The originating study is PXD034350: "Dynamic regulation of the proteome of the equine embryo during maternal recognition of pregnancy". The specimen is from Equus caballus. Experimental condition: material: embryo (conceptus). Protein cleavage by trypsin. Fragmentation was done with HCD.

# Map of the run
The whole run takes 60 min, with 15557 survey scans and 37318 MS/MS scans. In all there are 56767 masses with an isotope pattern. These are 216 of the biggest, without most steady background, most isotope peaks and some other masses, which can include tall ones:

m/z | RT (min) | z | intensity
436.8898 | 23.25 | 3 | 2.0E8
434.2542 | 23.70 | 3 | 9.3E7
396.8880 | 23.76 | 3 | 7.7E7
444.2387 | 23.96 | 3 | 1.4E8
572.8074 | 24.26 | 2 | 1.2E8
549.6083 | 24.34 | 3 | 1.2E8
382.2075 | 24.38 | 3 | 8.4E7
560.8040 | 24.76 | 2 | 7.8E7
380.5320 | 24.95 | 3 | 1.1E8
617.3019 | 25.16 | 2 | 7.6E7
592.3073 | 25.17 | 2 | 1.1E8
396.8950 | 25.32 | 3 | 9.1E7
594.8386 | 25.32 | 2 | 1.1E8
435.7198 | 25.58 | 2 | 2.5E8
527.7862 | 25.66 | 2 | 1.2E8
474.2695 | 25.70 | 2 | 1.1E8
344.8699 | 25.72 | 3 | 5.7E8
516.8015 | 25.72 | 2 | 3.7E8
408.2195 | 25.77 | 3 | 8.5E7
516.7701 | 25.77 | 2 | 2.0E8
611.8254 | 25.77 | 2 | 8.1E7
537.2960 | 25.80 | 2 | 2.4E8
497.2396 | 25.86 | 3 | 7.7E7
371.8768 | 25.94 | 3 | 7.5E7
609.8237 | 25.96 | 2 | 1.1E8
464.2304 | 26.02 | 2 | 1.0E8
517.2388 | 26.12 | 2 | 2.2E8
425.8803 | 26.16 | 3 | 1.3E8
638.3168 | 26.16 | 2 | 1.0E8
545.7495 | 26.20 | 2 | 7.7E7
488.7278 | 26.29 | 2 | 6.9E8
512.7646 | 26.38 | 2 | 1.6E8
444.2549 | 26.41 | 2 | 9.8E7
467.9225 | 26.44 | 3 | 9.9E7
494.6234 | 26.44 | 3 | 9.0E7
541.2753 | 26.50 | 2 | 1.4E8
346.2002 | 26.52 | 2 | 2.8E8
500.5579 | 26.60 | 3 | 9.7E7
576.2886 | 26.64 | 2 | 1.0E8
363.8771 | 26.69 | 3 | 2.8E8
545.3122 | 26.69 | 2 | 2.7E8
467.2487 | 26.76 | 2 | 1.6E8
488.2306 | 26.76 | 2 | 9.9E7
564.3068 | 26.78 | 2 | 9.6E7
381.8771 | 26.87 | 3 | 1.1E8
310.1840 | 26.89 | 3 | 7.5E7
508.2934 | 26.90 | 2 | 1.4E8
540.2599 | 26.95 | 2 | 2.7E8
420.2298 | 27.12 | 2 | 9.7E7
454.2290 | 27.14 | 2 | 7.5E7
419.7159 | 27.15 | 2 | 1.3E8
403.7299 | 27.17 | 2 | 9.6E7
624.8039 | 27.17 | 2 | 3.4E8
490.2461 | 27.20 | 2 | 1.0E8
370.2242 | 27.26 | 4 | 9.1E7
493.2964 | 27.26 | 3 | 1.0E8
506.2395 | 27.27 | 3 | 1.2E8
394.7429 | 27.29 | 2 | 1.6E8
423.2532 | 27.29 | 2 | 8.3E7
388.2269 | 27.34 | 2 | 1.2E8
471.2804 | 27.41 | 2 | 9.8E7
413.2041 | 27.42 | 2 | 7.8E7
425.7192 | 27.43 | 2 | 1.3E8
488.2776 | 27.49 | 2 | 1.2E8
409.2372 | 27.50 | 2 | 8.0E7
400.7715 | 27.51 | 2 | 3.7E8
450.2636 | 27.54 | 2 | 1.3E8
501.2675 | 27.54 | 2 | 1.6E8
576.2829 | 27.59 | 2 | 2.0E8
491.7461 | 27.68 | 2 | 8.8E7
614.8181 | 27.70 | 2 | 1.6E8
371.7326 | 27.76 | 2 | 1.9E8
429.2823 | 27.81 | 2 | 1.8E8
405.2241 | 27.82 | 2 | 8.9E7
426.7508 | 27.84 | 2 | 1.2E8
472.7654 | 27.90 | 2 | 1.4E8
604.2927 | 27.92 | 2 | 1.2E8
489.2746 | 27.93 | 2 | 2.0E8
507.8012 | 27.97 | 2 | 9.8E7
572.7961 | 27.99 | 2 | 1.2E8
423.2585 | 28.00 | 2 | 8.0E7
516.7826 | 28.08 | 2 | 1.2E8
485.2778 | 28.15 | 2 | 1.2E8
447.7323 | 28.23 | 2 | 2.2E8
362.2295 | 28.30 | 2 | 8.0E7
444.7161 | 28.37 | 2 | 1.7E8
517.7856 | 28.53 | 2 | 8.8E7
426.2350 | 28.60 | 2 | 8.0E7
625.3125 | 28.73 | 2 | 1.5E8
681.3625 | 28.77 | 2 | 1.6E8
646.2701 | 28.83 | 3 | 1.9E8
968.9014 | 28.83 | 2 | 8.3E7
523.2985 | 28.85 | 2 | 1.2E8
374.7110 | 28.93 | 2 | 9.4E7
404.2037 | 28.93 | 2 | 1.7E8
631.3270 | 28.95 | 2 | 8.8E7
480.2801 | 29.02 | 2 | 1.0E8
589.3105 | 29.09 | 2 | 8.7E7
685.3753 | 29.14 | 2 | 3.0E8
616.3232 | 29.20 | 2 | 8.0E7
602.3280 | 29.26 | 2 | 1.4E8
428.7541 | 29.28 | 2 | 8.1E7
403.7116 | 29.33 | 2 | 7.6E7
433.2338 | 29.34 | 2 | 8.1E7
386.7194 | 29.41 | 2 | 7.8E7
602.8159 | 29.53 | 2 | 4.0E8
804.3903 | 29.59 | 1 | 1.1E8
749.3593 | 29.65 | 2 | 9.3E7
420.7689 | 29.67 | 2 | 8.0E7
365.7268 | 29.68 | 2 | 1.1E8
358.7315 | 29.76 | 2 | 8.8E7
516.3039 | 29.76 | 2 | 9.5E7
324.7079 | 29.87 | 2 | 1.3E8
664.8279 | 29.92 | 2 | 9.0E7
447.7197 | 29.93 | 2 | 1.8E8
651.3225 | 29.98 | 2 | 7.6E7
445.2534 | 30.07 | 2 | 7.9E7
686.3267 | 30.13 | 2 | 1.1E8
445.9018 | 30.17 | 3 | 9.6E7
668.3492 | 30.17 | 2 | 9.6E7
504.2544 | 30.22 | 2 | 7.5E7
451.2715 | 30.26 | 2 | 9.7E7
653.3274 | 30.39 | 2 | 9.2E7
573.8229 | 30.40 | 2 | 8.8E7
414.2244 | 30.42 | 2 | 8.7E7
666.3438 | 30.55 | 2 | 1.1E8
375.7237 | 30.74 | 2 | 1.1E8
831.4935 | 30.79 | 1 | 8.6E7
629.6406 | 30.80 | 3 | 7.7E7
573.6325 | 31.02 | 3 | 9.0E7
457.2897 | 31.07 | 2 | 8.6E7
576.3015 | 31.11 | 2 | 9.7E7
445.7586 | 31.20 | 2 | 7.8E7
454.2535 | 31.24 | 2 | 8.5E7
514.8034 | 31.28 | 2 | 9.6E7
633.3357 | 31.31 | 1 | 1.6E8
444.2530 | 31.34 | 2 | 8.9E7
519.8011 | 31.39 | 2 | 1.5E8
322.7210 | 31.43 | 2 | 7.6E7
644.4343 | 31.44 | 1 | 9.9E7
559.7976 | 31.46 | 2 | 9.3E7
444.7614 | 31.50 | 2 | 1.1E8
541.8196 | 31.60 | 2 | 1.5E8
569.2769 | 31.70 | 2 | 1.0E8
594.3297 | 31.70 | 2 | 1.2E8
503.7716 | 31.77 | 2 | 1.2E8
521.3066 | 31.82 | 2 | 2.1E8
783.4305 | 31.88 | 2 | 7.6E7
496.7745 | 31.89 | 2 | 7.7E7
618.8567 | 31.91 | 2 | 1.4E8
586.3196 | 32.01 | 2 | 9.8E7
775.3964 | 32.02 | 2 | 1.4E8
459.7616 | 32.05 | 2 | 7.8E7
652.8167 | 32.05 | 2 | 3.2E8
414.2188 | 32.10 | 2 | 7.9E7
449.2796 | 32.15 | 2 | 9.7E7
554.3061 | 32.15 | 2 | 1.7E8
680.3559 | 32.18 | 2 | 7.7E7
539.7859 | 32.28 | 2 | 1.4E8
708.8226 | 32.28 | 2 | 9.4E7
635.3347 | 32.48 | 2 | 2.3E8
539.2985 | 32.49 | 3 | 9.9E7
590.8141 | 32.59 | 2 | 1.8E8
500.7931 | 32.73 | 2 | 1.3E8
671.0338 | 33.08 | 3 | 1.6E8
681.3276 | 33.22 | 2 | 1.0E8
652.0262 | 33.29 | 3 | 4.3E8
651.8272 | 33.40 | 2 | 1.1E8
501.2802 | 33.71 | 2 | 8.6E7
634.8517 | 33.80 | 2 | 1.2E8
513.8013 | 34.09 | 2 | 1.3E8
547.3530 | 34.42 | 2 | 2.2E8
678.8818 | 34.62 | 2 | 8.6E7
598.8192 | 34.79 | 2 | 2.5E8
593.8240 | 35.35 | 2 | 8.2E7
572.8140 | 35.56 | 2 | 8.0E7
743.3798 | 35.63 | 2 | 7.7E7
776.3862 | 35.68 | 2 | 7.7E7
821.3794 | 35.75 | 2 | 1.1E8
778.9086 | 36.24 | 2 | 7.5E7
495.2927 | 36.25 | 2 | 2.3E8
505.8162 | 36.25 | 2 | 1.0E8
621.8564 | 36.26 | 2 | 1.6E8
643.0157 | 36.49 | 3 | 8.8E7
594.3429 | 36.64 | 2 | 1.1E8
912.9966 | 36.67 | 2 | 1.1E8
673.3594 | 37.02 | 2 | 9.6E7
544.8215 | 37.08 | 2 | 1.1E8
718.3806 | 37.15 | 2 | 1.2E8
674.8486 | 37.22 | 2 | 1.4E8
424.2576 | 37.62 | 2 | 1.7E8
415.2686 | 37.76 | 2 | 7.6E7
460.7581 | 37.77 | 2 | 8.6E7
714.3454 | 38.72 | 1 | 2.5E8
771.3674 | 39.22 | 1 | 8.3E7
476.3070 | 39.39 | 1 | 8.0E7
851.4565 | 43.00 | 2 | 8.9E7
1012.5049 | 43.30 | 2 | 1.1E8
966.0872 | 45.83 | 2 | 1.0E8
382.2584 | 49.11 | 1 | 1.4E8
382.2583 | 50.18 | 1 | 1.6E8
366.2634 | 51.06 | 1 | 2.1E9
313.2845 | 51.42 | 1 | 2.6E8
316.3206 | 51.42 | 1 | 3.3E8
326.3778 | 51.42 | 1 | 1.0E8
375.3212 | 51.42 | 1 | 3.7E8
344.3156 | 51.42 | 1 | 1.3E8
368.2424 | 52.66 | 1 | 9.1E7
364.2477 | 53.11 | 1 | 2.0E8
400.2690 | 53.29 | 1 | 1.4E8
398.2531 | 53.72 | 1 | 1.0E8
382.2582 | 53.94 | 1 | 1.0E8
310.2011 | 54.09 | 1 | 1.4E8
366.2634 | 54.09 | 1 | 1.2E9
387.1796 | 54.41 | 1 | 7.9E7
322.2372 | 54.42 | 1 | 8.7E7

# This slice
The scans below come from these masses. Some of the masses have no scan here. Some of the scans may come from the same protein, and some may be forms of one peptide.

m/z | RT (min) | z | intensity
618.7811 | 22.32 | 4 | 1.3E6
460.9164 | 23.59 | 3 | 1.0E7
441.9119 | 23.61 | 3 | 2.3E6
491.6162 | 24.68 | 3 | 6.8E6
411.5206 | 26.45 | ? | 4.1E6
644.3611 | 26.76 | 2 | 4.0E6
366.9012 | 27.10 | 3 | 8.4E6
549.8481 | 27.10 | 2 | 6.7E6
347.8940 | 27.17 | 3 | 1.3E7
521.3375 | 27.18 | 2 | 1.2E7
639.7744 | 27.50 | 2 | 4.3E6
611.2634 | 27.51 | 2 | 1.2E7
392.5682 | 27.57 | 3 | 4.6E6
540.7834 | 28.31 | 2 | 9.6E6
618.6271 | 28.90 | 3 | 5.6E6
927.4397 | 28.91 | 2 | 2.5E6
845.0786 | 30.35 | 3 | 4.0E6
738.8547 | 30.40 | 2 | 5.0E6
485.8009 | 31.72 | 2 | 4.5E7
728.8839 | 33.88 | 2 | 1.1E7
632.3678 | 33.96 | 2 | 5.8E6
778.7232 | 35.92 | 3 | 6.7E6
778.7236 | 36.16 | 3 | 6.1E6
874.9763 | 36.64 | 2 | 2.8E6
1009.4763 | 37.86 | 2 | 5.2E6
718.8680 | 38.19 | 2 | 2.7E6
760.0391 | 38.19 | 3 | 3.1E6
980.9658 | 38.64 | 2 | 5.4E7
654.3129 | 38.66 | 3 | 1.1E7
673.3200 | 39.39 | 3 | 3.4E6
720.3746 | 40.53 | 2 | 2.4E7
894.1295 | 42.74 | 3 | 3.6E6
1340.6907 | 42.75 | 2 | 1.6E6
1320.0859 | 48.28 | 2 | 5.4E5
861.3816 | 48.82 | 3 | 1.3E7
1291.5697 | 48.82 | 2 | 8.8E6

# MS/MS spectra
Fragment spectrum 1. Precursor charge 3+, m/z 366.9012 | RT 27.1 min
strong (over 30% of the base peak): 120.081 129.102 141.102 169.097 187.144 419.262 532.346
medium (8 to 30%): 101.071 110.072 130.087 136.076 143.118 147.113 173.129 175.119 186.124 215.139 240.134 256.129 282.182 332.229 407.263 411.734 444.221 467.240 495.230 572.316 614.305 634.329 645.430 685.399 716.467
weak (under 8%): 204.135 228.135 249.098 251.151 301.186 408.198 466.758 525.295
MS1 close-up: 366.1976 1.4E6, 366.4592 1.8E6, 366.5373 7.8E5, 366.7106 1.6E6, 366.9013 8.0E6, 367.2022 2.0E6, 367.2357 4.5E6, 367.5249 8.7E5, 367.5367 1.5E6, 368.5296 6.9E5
Annotated peaks: y1 = 147.113 | y2 = 332.229 | y3 = 419.262 | y4 = 532.346 | y5 = 645.430 | y6 = 716.467 | y7²⁺ = 407.263 | b2 = 215.139 | y1-H2O = 129.102 | y1-NH3 = 130.087 | a2 = 187.144 | internal-APA = 240.134 | internal-IAP = 282.182
Leading candidate: TIAPALISK[Carbamidomethyl]K
Match confidence: likely, 75%
Protein: phosphopyruvate hydratase (ENO1, A0A3Q2IEM4), if the peptide is right

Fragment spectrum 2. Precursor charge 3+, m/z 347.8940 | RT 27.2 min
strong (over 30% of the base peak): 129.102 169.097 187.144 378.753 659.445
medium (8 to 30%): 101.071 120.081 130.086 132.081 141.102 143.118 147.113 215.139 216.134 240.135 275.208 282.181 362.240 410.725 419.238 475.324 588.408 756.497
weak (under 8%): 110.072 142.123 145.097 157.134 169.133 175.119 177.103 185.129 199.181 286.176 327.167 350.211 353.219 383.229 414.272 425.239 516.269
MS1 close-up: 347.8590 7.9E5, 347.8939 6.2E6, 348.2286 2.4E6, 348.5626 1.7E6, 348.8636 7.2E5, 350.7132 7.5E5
Annotated peaks: y1 = 147.113 | y2 = 275.208 | y3 = 362.240 | y4 = 475.324 | y5 = 588.408 | y6 = 659.445 | y7 = 756.497 | y7²⁺ = 378.753 | y8²⁺ = 414.272 | b2 = 215.139 | b3 = 286.176 | b4 = 383.229 | y1-H2O = 129.102 | y1-NH3 = 130.086 | a2 = 187.144 | internal-AP-CO = 141.102 | internal-IA-CO = 157.134 | internal-AP = 169.097 | internal-IA = 185.129 | internal-SK = 216.134 | internal-APA = 240.135 | internal-IAP = 282.181 | internal-IAPA = 353.219
Leading candidate: TIAPALISKK
Match confidence: confident, 99%
Protein: phosphopyruvate hydratase (ENO1, A0A3Q2IEM4)

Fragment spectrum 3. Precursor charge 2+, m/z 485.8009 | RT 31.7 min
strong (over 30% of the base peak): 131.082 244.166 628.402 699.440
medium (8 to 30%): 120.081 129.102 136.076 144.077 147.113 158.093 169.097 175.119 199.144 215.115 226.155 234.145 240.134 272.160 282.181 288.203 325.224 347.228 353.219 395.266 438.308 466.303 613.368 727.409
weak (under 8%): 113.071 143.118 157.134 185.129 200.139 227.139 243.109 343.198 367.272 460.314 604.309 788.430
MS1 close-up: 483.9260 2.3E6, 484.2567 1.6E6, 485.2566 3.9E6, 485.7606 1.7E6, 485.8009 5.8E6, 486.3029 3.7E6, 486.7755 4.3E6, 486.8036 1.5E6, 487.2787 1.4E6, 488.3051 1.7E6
Annotated peaks: y1 = 147.113 | y2 = 234.145 | y3 = 347.228 | y4 = 460.314 | y6 = 628.402 | y7 = 699.440 | b2 = 272.160 | b3 = 343.198 | y1-H2O = 129.102 | a1 = 131.082 | a2 = 244.166 | internal-IA-CO = 157.134 | internal-AP = 169.097 | internal-IA = 185.129 | internal-APA = 240.134 | internal-IAP = 282.181 | internal-IAPA = 353.219 | internal-PALI = 395.266
Leading candidate: [Carbamidomethyl]-TIAPALISK
Match confidence: possible, 60%
Protein: phosphopyruvate hydratase (ENO1, A0A3Q2IEM4), if the peptide is right

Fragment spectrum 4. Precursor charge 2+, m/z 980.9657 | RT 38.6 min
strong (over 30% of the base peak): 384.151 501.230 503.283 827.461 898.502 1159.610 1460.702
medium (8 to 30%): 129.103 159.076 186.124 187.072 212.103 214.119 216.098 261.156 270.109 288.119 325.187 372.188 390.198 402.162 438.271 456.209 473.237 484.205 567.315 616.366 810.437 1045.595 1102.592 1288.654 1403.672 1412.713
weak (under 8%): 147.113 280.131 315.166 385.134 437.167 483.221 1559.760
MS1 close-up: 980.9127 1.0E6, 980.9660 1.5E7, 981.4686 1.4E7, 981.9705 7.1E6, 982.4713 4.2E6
Annotated peaks: y1 = 147.113 | y2 = 261.156 | y3 = 390.198 | y4 = 503.283 | y5 = 616.366 | y7 = 827.461 | y8 = 898.502 | y10 = 1102.592 | y11 = 1159.610 | y12 = 1288.654 | y13 = 1403.672 | y14 = 1460.702 | y15 = 1559.760 | b2 = 187.072 | b3 = 288.119 | b4 = 402.162 | b5 = 501.230 | y1-H2O = 129.103 | y3-H2O = 372.188 | y7-NH3 = 810.437 | b3-H2O = 270.109 | b4-H2O = 384.151 | b4-NH3 = 385.134 | b5-H2O = 483.221 | b5-NH3 = 484.205 | a2 = 159.076 | a5 = 473.237 | internal-NV-CO = 186.124 | internal-PN = 212.103 | internal-NV = 214.119 | internal-TN = 216.098 | internal-TNV = 315.166 | internal-PNI = 325.187 | internal-PNIL = 438.271 | internal-PNILE = 567.315
Leading candidate: DATNVGDEGGFAPNILENK
Match confidence: confident, 99%
Protein: phosphopyruvate hydratase (ENO1, A0A3Q2IEM4)

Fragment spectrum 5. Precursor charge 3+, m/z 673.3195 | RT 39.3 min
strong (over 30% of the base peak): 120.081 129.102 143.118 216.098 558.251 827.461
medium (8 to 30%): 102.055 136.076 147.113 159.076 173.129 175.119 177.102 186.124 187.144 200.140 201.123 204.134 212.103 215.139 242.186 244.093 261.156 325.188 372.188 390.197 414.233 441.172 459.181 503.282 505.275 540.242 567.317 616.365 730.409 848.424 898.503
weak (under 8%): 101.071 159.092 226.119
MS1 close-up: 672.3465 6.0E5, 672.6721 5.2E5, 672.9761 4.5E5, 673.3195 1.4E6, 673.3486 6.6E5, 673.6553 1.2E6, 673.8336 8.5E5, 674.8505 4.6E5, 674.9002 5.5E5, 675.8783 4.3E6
Relative to scan 4, this peptide measures about 57.02 Da heavier. Shared peaks include that scan's y1, y2, y3, y4, y5, y7 and y8. Shifted by that mass: scan 4's b2 to 244.093, b4 to 459.181, b5 to 558.251.
Annotated peaks: y1 = 147.113 | y2 = 261.156 | y3 = 390.197 | y4 = 503.282 | y5 = 616.365 | y6 = 730.409 | y7 = 827.461 | y7²⁺ = 414.233 | y8 = 898.503 | b2 = 244.093 | b4 = 459.181 | b5 = 558.251 | y1-H2O = 129.102 | y3-H2O = 372.188 | b4-H2O = 441.172 | b5-H2O = 540.242 | a2 = 216.098 | internal-PN = 212.103 | internal-PNI = 325.188 | internal-PNILE = 567.317 | Imm-E = 102.055 | Imm-F = 120.081
Leading candidate: [Carbamidomethyl]-DATNVGDEGGFAPNILENK
Match confidence: possible, 55%
Other possibilities: D[Carbamidomethyl]ATNVGDEGGFAPNILENK (unlikely, 15%)
The doubt is over which residue is modified.
Protein: phosphopyruvate hydratase (ENO1, A0A3Q2IEM4), if the peptide is right

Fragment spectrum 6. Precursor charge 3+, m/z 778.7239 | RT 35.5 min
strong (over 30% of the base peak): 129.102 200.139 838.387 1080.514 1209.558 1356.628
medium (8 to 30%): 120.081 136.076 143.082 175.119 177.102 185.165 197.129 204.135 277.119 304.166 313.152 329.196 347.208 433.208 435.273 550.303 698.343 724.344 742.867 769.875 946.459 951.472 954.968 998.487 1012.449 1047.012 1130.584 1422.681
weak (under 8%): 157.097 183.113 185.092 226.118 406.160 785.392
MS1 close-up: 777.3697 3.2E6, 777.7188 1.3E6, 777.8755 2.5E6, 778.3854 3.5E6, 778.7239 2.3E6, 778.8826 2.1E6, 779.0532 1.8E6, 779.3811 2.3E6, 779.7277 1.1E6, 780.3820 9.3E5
Annotated peaks: y3 = 433.208 | y7 = 946.459 | y9 = 1130.584 | y11 = 1422.681 | y17²⁺ = 954.968 | y18²⁺ = 998.487 | y19²⁺ = 1047.012 | y19³⁺ = 698.343 | b2 = 143.082 | b19²⁺ = 951.472 | y1-H2O = 129.102 | internal-PSGA = 313.152 | Imm-Y = 136.076
Leading candidate: AAVPSGASTGIYEALELRDND[Carbamidomethyl]K
Match confidence: unlikely, 25%
Other possibilities: AAVPSGASTGIYEALELRD[Carbamidomethyl]NDK (unlikely, 5%); AAVPSGASTGIYEALE[Carbamidomethyl]LRDNDK (unlikely, 5%)
The doubt is over which residue is modified.
Protein: phosphopyruvate hydratase (ENO1, A0A3Q2IEM4), if the peptide is right

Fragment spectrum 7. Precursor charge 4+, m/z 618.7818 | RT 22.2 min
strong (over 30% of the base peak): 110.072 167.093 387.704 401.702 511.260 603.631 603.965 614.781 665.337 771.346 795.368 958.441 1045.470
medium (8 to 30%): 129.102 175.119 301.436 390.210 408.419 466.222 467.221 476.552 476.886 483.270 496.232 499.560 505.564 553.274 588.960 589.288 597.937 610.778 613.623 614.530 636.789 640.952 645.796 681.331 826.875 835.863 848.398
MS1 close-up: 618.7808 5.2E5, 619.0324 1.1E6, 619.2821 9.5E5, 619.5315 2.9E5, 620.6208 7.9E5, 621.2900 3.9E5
Annotated peaks: y1 = 175.119 | y3 = 390.210 | y4 = 553.274 | y5 = 681.331 | y6 = 795.368 | y7 = 958.441 | y8 = 1045.470 | y13²⁺ = 771.346 | y14²⁺ = 835.863 | b5 = 511.260 | b7 = 665.337 | b8²⁺ = 401.702 | b9²⁺ = 466.222 | b14³⁺ = 476.552 | b15³⁺ = 505.564 | b17³⁺ = 597.937 | a5 = 483.270 | prec-NH3⁴⁺ = 614.530 | Imm-H = 110.072 | b14³⁺ iso1 = 476.886 | prec-NH3⁴⁺ iso1 = 614.781
Leading candidate: RPGAEPGHEGSTGH[Carbamidomethyl]SYNQYSQR
Match confidence: possible, 45%
Protein: Fibronectin (FN1, Q28377), if the peptide is right

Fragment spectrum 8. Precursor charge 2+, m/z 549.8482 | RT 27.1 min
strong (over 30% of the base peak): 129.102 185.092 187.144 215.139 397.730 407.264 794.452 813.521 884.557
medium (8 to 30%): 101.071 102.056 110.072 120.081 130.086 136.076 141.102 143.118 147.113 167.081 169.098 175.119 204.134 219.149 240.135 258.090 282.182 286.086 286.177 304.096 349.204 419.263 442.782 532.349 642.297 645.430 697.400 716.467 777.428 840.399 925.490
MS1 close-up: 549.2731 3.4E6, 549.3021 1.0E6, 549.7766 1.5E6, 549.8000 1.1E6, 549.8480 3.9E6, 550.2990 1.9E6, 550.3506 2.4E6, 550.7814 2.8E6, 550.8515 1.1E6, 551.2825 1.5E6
Compared with scan 2, the neutral mass is about 57.02 Da heavier. Recurring here: scan 2's b2, b3 and y1. Shifted by that mass: that scan's y3 to 419.263, y4 to 532.349, y5 to 645.430, y6 to 716.467, y7 to 813.521.
Annotated peaks: y1 = 147.113 | y3 = 419.263 | y4 = 532.349 | y5 = 645.430 | y6 = 716.467 | y7 = 813.521 | y7²⁺ = 407.264 | y8 = 884.557 | y8²⁺ = 442.782 | b2 = 215.139 | b3 = 286.177 | y1-H2O = 129.102 | y1-NH3 = 130.086 | a2 = 187.144 | internal-AP-CO = 141.102 | internal-AP = 169.098 | internal-APA = 240.135 | internal-IAP = 282.182
Leading candidate: TIAPALISK[Carbamidomethyl]K
Match confidence: likely, 75%
Protein: phosphopyruvate hydratase (ENO1, A0A3Q2IEM4), if the peptide is right

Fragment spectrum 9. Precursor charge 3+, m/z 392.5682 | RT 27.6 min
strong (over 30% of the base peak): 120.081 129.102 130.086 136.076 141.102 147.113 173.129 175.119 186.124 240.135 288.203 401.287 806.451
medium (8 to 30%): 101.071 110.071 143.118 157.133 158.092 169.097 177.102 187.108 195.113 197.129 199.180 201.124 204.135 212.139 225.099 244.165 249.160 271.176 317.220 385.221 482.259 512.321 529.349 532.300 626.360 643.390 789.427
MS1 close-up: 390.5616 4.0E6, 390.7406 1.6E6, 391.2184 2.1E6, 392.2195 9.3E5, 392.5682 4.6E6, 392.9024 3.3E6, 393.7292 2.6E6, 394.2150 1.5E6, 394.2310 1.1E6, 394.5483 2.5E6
Annotated peaks: y1 = 175.119 | y2 = 288.203 | y3 = 401.287 | y4 = 529.349 | y5 = 643.390 | y6 = 806.451 | y1-NH3 = 158.092 | y2-NH3 = 271.176 | y4-NH3 = 512.321 | y5-NH3 = 626.360 | y6-NH3 = 789.427 | a1 = 143.118 | Imm-Q = 101.071 | Imm-Y = 136.076
Leading candidate: [Carbamidomethyl]-LAKYNQILR
Match confidence: likely, 70%
Protein: phosphopyruvate hydratase (ENO1, A0A3Q2IEM4), if the peptide is right

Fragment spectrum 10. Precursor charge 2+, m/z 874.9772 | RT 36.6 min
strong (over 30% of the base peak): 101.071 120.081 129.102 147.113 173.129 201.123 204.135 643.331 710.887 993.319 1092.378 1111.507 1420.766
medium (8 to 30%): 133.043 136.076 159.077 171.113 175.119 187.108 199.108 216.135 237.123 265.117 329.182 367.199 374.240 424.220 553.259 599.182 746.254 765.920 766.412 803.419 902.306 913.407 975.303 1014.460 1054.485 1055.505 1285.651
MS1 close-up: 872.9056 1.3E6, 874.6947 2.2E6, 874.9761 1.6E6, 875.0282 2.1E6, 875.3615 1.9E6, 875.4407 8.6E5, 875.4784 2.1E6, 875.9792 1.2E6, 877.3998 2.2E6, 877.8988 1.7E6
Annotated peaks: y1 = 204.135 | y3 = 374.240 | y13 = 1420.766 | y13²⁺ = 710.887 | b2 = 201.123 | b3 = 329.182 | y1-NH3 = 187.108 | b6-NH3 = 553.259 | a2 = 173.129 | Imm-Q = 101.071 | Imm-Y = 136.076
Leading candidate: SLQPGSEYTVTLVAVK[Carbamidomethyl]
Match confidence: unlikely, 25%
Other possibilities: SLQPGSE[Carbamidomethyl]YTVTLVAVK (unlikely, 5%)
The doubt is over which residue is modified.
Protein: Fibronectin (FN1, Q28377), if the peptide is right

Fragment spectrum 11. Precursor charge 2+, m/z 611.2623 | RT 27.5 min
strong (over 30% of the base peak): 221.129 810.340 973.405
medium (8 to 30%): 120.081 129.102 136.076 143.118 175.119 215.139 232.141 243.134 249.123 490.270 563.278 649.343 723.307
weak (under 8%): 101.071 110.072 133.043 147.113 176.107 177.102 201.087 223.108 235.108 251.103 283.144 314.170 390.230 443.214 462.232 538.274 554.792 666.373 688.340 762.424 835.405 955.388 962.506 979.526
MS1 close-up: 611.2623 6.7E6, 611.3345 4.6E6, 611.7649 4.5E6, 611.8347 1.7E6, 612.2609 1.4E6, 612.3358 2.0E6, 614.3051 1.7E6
Annotated peaks: y1 = 175.119 | y2 = 232.141 | y4 = 462.232 | y5 = 563.278 | y6 = 723.307 | y7 = 810.340 | y8 = 973.405 | b2 = 249.123 | y8-H2O = 955.388 | a2 = 221.129 | internal-YS-CO = 223.108 | internal-YS = 251.103 | Imm-F = 120.081 | Imm-C(cam) = 133.043 | Imm-Y = 136.076
Leading candidate: TFYSC[Carbamidomethyl]TTEGR
Match confidence: confident, 99%
Protein: Fibronectin (FN1, Q28377)
Probable second peptide in the scan: LEAEIATYRR (2+, m/z 611.33): b2 = 243.134 | b3 = 314.170 | b4 = 443.214 | y5 = 666.373 | y8 = 979.526

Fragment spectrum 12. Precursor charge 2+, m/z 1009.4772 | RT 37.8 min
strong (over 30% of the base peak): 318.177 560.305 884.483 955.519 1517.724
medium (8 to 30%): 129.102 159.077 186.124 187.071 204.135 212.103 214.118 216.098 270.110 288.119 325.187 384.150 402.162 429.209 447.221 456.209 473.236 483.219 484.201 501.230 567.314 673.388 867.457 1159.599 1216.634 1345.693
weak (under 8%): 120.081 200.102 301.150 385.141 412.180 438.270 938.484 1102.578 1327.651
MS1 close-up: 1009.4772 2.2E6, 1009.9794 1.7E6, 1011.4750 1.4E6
Annotated peaks: no assignments
Leading candidate: no reliable match

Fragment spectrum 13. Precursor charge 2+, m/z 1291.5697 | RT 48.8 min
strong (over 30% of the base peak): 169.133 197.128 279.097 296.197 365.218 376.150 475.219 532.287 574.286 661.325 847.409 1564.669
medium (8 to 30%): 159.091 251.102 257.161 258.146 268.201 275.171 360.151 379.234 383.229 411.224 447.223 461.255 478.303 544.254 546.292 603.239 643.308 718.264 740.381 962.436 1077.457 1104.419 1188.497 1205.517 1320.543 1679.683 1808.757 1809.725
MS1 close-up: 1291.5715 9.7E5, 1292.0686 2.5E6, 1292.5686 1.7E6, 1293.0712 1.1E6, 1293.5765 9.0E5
Annotated peaks: y2 = 275.171 | y3 = 461.255 | y4 = 532.287 | y6 = 847.409 | y7 = 962.436 | y8 = 1077.457 | y9 = 1205.517 | y10 = 1320.543 | y12 = 1564.669 | y13 = 1679.683 | b2 = 279.097 | b3 = 376.150 | b4 = 475.219 | b5 = 574.286 | b6 = 661.325 | y2-H2O = 257.161 | y2-NH3 = 258.146 | y9-NH3 = 1188.497 | b6-H2O = 643.308 | a2 = 251.102 | a4 = 447.223 | a5 = 546.292 | internal-PV-CO = 169.133 | internal-PV = 197.128 | internal-PVV = 296.197 | internal-PVVS = 383.229 | internal-PFDQD = 603.239 | internal-PFDQDD = 718.264 | Imm-W = 159.091
Leading candidate: DYPVVSIEDPFDQDDWEAWQK
Match confidence: confident, 99%
Protein: phosphopyruvate hydratase (ENO1, A0A3Q2IEM4)

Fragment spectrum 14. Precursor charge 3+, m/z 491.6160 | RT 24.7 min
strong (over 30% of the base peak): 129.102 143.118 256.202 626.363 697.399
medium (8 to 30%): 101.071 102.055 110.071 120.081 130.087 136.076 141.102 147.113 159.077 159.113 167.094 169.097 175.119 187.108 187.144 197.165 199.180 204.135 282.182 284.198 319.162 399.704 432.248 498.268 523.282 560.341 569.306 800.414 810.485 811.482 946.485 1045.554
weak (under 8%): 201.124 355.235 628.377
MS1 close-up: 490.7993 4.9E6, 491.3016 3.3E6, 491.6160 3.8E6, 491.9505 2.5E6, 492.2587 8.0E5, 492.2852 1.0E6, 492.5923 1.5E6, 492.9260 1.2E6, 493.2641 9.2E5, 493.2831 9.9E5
Annotated peaks: y1 = 147.113 | y2 = 319.162 | y3 = 432.248 | y4 = 560.341 | y7 = 946.485 | y8 = 1045.554 | y8²⁺ = 523.282 | y1-H2O = 129.102 | y1-NH3 = 130.087 | y6-NH3 = 800.414 | Imm-Q = 101.071 | Imm-E = 102.055
Leading candidate: KLSVVEQEKID[Carbamidomethyl]K
Match confidence: unlikely, 35%
Protein: phosphopyruvate hydratase (ENO1, A0A3Q2IEM4), if the peptide is right

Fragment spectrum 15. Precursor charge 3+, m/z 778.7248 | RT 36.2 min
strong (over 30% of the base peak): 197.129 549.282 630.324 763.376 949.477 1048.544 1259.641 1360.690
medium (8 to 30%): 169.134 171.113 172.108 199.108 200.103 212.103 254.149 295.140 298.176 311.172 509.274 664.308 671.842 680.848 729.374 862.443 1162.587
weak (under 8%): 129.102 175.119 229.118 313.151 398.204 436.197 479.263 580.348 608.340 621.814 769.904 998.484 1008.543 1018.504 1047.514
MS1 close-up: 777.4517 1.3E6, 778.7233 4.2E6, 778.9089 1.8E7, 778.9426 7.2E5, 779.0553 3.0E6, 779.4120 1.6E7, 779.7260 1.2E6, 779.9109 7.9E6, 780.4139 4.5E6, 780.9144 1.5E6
Annotated peaks: no assignments
Leading candidate: unidentified

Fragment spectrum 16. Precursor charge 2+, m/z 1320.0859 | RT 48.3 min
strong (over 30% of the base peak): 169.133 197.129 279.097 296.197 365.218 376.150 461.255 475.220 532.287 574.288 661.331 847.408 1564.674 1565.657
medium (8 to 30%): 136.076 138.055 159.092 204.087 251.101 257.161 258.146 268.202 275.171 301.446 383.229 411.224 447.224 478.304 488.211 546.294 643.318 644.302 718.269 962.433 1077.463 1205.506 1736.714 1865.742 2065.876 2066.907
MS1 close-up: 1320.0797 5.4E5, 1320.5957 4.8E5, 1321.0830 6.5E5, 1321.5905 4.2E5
Against scan 13, this peptide measures about 57.03 Da heavier. Recurring here: that scan's y2, y3, y4, y6, y7, y8, y9 and y12. Shifted by that mass: that scan's y13 to 1736.714.
Annotated peaks: y2 = 275.171 | y3 = 461.255 | y4 = 532.287 | y6 = 847.408 | y7 = 962.433 | y8 = 1077.463 | y9 = 1205.506 | y12 = 1564.674 | y13 = 1736.714 | y14 = 1865.742 | y16 = 2065.876 | b2 = 279.097 | b3 = 376.150 | b4 = 475.220 | b5 = 574.288 | y2-H2O = 257.161 | y2-NH3 = 258.146 | y5-NH3 = 644.302 | a2 = 251.101 | a4 = 447.224 | a5 = 546.294 | internal-PV-CO = 169.133 | internal-PV = 197.129 | internal-PVV = 296.197 | internal-PVVS = 383.229 | internal-PFDQ = 488.211 | internal-PFDQDD = 718.269 | Imm-Y = 136.076 | Imm-W = 159.092
Leading candidate: DYPVVSIED[Carbamidomethyl]PFDQDDWEAWQK
Match confidence: probable, 85%
Protein: phosphopyruvate hydratase (ENO1, A0A3Q2IEM4)

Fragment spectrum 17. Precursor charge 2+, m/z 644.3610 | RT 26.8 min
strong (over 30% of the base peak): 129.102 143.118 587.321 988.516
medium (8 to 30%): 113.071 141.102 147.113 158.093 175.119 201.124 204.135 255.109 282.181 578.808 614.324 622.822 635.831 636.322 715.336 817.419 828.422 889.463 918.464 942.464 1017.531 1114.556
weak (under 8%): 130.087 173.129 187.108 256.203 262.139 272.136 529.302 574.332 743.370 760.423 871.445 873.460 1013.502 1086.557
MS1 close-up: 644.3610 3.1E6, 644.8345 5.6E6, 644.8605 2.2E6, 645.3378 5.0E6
Annotated peaks: y1 = 147.113 | y2 = 262.139 | y6 = 760.423 | y7 = 889.463 | b2 = 201.124 | y1-H2O = 129.102 | y1-NH3 = 130.087 | y7-H2O = 871.445 | y10-H2O²⁺ = 578.808 | b3-H2O = 282.181 | a2 = 173.129
Leading candidate: LSVVEQEKIDK
Match confidence: confident, 99%
Protein: phosphopyruvate hydratase (ENO1, A0A3Q2IEM4)

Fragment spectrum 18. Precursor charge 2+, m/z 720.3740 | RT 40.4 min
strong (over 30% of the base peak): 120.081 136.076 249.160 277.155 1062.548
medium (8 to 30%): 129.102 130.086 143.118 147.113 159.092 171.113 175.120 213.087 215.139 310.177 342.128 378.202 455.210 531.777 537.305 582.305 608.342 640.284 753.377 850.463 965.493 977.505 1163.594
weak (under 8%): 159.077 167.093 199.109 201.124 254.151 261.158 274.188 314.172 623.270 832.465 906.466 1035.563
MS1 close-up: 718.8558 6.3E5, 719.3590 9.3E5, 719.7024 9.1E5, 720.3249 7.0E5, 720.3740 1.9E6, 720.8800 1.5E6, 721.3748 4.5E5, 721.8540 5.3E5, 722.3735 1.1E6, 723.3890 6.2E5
Annotated peaks: y1 = 147.113 | y2 = 310.177 | y4 = 537.305 | y5 = 608.342 | y7 = 850.463 | y8 = 965.493 | y9 = 1062.548 | y9²⁺ = 531.777 | y10 = 1163.594 | y10²⁺ = 582.305 | b2 = 277.155 | b3 = 378.202 | y1-H2O = 129.102 | y1-NH3 = 130.086 | y7-H2O = 832.465 | a2 = 249.160 | internal-TP-CO = 171.113 | internal-TP = 199.109 | internal-PD = 213.087 | internal-IT = 215.139 | internal-ELA = 314.172 | internal-PDE = 342.128 | Imm-Y = 136.076
Leading candidate: YITPDELANLYK
Match confidence: confident, 99%
Protein: phosphopyruvate hydratase (ENO1, A0A3Q2IEM4)

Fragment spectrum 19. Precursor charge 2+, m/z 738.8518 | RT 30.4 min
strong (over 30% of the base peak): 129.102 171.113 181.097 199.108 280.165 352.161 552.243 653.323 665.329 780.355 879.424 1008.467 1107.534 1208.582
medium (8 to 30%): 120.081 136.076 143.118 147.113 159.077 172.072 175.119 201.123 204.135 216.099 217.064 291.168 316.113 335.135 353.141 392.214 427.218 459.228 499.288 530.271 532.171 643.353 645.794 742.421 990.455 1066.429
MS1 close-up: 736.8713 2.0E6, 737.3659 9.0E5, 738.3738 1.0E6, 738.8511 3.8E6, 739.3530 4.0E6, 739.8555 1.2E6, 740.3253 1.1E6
Annotated peaks: no assignments
Leading candidate: none found

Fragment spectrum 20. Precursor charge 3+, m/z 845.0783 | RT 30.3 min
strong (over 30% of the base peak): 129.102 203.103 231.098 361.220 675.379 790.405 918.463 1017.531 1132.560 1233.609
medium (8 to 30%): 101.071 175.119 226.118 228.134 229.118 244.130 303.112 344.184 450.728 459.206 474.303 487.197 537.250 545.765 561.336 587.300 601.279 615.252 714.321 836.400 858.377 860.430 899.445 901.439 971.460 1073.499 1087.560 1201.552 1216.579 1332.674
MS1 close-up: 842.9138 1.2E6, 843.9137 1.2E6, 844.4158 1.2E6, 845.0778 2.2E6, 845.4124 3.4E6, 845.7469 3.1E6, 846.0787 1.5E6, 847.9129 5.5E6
Annotated peaks: no assignments
Leading candidate: no peptide assigned

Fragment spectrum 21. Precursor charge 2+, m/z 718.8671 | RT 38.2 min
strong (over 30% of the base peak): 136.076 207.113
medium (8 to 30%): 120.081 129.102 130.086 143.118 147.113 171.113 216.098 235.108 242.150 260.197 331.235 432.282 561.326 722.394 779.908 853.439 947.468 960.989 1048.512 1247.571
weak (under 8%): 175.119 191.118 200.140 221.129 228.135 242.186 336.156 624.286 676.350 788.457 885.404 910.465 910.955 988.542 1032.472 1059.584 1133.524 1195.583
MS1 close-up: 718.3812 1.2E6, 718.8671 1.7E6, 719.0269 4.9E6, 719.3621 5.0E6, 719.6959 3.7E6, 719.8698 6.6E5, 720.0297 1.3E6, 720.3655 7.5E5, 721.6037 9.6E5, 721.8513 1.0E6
Annotated peaks: y1 = 147.113 | y2 = 260.197 | y5 = 561.326 | y6 = 676.350 | y8 = 947.468 | y9 = 1048.512 | y10 = 1195.583 | b2 = 171.113 | b3 = 242.150 | y1-H2O = 129.102 | y1-NH3 = 130.086 | y2-H2O = 242.186 | a2 = 143.118 | Imm-F = 120.081
Leading candidate: GLAFTD[Carbamidomethyl]VDVDSIK
Match confidence: likely, 70%
Protein: Fibronectin (FN1, Q28377), if the peptide is right

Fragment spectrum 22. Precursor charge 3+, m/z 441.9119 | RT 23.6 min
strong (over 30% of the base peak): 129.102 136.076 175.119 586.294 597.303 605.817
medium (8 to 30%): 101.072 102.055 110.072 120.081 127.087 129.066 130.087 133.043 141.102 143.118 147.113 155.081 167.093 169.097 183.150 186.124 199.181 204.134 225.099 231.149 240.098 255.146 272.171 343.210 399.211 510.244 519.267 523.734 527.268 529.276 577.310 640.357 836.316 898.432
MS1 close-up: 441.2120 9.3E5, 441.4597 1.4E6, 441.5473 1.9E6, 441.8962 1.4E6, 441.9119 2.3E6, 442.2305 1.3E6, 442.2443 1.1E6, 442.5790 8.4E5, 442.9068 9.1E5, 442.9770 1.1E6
Annotated peaks: y1 = 175.119 | y2 = 272.171 | y3 = 343.210 | y5 = 529.276 | y6 = 586.294 | y9 = 898.432 | y11²⁺ = 577.310 | y12²⁺ = 605.817 | y2-NH3 = 255.146 | y12-NH3²⁺ = 597.303 | a2 = 143.118 | Imm-Q = 101.072 | Imm-E = 102.055
Leading candidate: LGVRPSQGGEAPR
Match confidence: probable, 90%
Protein: Fibronectin (FN1, Q28377)

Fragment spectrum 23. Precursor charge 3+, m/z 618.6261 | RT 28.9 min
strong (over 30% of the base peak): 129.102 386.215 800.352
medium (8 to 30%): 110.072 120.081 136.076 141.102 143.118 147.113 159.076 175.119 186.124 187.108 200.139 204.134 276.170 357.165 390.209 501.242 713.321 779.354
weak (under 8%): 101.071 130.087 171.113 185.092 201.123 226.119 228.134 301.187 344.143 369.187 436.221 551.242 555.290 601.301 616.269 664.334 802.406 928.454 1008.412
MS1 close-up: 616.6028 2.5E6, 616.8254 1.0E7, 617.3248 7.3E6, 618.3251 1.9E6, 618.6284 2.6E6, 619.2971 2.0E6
Annotated peaks: y1 = 175.119 | y3 = 386.215 | y4 = 501.242 | y5 = 616.269 | y6 = 713.321 | y6²⁺ = 357.165 | y7 = 800.352 | y8 = 928.454 | b4 = 436.221 | b5 = 551.242 | b6 = 664.334 | b7 = 779.354 | y3-NH3 = 369.187 | internal-SP = 185.092 | internal-GK = 186.124 | internal-FK = 276.170 | internal-DLD = 344.143 | Imm-F = 120.081 | Imm-Y = 136.076
Leading candidate: SGKYDLDFKSPDDPNR
Match confidence: confident, 99%
Protein: phosphopyruvate hydratase (ENO1, A0A3Q2IEM4)

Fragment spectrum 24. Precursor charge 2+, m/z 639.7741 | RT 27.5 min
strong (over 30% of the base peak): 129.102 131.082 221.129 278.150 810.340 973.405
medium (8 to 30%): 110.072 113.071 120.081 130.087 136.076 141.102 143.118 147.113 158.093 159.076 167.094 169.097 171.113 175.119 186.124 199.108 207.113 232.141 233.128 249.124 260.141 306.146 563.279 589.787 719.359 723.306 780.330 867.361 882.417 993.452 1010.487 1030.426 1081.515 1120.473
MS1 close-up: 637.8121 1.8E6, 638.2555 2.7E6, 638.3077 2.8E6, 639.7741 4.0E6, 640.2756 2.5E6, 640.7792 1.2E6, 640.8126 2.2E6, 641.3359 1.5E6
Annotated peaks: no assignments
Leading candidate: no reliable match

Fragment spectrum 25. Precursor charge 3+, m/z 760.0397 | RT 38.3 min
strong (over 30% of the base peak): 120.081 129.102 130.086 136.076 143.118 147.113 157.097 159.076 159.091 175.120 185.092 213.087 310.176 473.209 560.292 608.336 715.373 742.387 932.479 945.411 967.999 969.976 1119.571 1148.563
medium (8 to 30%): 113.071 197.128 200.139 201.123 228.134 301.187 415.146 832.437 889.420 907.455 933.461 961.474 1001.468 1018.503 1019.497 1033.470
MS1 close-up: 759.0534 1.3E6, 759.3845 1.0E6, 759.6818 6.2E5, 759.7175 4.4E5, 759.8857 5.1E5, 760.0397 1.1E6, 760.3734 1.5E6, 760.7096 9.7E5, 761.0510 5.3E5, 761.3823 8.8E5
Annotated peaks: y1 = 147.113 | y2 = 310.176 | y5 = 608.336 | y9 = 1119.571 | y9²⁺ = 560.292 | y15²⁺ = 932.479 | b2 = 185.092 | b4 = 415.146 | b8 = 945.411 | b8²⁺ = 473.209 | y1-H2O = 129.102 | y1-NH3 = 130.086 | a2 = 157.097 | Imm-Y = 136.076
Leading candidate: SPDDPNRYITPD[Carbamidomethyl]ELANLYK
Match confidence: unlikely, 20%
Other possibilities: SPDDPNRYITPDE[Carbamidomethyl]LANLYK (unlikely, 20%)
The doubt is over which residue is modified.
Protein: phosphopyruvate hydratase (ENO1, A0A3Q2IEM4), if the peptide is right

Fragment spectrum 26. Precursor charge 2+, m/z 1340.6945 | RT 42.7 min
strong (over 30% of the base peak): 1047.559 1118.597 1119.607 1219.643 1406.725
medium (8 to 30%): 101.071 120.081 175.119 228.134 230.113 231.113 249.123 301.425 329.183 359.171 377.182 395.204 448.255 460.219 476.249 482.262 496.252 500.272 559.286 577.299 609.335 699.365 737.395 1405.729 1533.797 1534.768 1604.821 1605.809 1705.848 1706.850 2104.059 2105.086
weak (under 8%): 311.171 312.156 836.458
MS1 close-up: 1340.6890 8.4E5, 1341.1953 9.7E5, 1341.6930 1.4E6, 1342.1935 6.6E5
Annotated peaks: y1 = 175.119 | y3 = 395.204 | y4 = 496.252 | y5 = 609.335 | y6 = 737.395 | y7 = 836.458 | y9 = 1047.559 | y10 = 1118.597 | y11 = 1219.643 | y12 = 1405.729 | y14 = 1604.821 | b2 = 249.123 | b3 = 377.182 | b4 = 476.249 | b5 = 577.299 | b2-H2O = 231.113 | b3-H2O = 359.171 | b5-H2O = 559.286 | a4 = 448.255 | internal-QV = 228.134 | internal-TQ = 230.113 | internal-PNV = 311.171 | internal-TQV = 329.183 | internal-PTSLT = 500.272 | Imm-Q = 101.071 | Imm-F = 120.081 | y10 iso1 = 1119.607 | y12 iso1 = 1406.725
Leading candidate: FTQVTPTSLTAQWTAPNVQLTGYR
Match confidence: confident, 99%
Protein: Fibronectin (FN1, Q28377)

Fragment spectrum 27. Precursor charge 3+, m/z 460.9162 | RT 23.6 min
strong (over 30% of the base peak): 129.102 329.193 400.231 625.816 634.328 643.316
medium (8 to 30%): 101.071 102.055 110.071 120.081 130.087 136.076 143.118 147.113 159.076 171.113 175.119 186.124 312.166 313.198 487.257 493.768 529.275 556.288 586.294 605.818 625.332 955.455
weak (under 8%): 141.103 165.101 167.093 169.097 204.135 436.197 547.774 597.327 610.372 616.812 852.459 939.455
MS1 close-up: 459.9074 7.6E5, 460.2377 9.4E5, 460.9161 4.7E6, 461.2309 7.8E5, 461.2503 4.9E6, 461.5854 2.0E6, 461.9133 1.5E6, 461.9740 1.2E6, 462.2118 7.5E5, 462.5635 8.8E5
Annotated peaks: no assignments
Leading candidate: unidentified

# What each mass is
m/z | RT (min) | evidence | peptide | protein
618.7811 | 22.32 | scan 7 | RPGAEPGHEGSTGH[Carbamidomethyl]SYNQYSQR (only a guess) | FN1, if the peptide is right
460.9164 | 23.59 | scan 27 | unknown | -
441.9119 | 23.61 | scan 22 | LGVRPSQGGEAPR | FN1
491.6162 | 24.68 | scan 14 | KLSVVEQEKID[Carbamidomethyl]K (only a guess) | ENO1, if the peptide is right
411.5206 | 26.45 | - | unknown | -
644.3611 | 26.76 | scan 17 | LSVVEQEKIDK | ENO1
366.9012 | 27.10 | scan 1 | TIAPALISK[Carbamidomethyl]K (uncertain) | ENO1, if the peptide is right
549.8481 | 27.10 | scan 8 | TIAPALISK[Carbamidomethyl]K (uncertain) | ENO1, if the peptide is right
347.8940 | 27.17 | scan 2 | TIAPALISKK | ENO1
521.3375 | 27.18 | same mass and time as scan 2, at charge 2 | TIAPALISKK | ENO1
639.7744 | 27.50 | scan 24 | unknown | -
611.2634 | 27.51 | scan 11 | TFYSC[Carbamidomethyl]TTEGR | FN1
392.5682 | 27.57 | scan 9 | [Carbamidomethyl]-LAKYNQILR (uncertain) | ENO1, if the peptide is right
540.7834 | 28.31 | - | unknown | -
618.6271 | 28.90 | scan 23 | SGKYDLDFKSPDDPNR | ENO1
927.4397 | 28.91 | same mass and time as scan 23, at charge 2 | SGKYDLDFKSPDDPNR | ENO1
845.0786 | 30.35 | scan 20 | unknown | -
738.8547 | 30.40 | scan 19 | unknown | -
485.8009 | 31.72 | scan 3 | [Carbamidomethyl]-TIAPALISK (uncertain) | ENO1, if the peptide is right
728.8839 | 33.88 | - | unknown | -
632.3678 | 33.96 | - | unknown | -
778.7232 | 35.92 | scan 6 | AAVPSGASTGIYEALELRDND[Carbamidomethyl]K (only a guess) | ENO1, if the peptide is right
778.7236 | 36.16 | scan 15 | unknown | -
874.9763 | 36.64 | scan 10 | SLQPGSEYTVTLVAVK[Carbamidomethyl] (only a guess) | FN1, if the peptide is right
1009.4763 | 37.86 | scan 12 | unknown | -
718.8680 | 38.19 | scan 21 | GLAFTD[Carbamidomethyl]VDVDSIK (uncertain) | FN1, if the peptide is right
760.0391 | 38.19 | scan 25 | SPDDPNRYITPD[Carbamidomethyl]ELANLYK (only a guess) | ENO1, if the peptide is right
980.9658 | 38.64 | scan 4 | DATNVGDEGGFAPNILENK | ENO1
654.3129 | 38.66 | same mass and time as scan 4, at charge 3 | DATNVGDEGGFAPNILENK | ENO1
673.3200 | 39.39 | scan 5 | [Carbamidomethyl]-DATNVGDEGGFAPNILENK (uncertain) | ENO1, if the peptide is right
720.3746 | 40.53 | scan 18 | YITPDELANLYK | ENO1
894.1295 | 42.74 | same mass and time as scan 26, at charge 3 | FTQVTPTSLTAQWTAPNVQLTGYR | FN1
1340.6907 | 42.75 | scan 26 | FTQVTPTSLTAQWTAPNVQLTGYR | FN1
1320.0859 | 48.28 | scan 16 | DYPVVSIED[Carbamidomethyl]PFDQDDWEAWQK | ENO1
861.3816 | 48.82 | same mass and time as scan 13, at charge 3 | DYPVVSIEDPFDQDDWEAWQK | ENO1
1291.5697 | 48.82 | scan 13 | DYPVVSIEDPFDQDDWEAWQK | ENO1

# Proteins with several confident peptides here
- Scans 2, 4, 13, 16, 17, 18 and 23: 6 peptides of phosphopyruvate hydratase (ENO1, A0A3Q2IEM4). These scans cover residues 195-215, 326-344, 377-404 and 409-429 of its 557 residues. Scans 1, 3, 5, 6, 8, 9, 14 and 25 may belong here too.
- Scans 11, 22 and 26: 3 peptides of Fibronectin (FN1, Q28377). These scans cover residues 370-379, 1117-1129 and 1821-1844 of its 2477 residues. Scans 7, 10 and 21 may belong here too.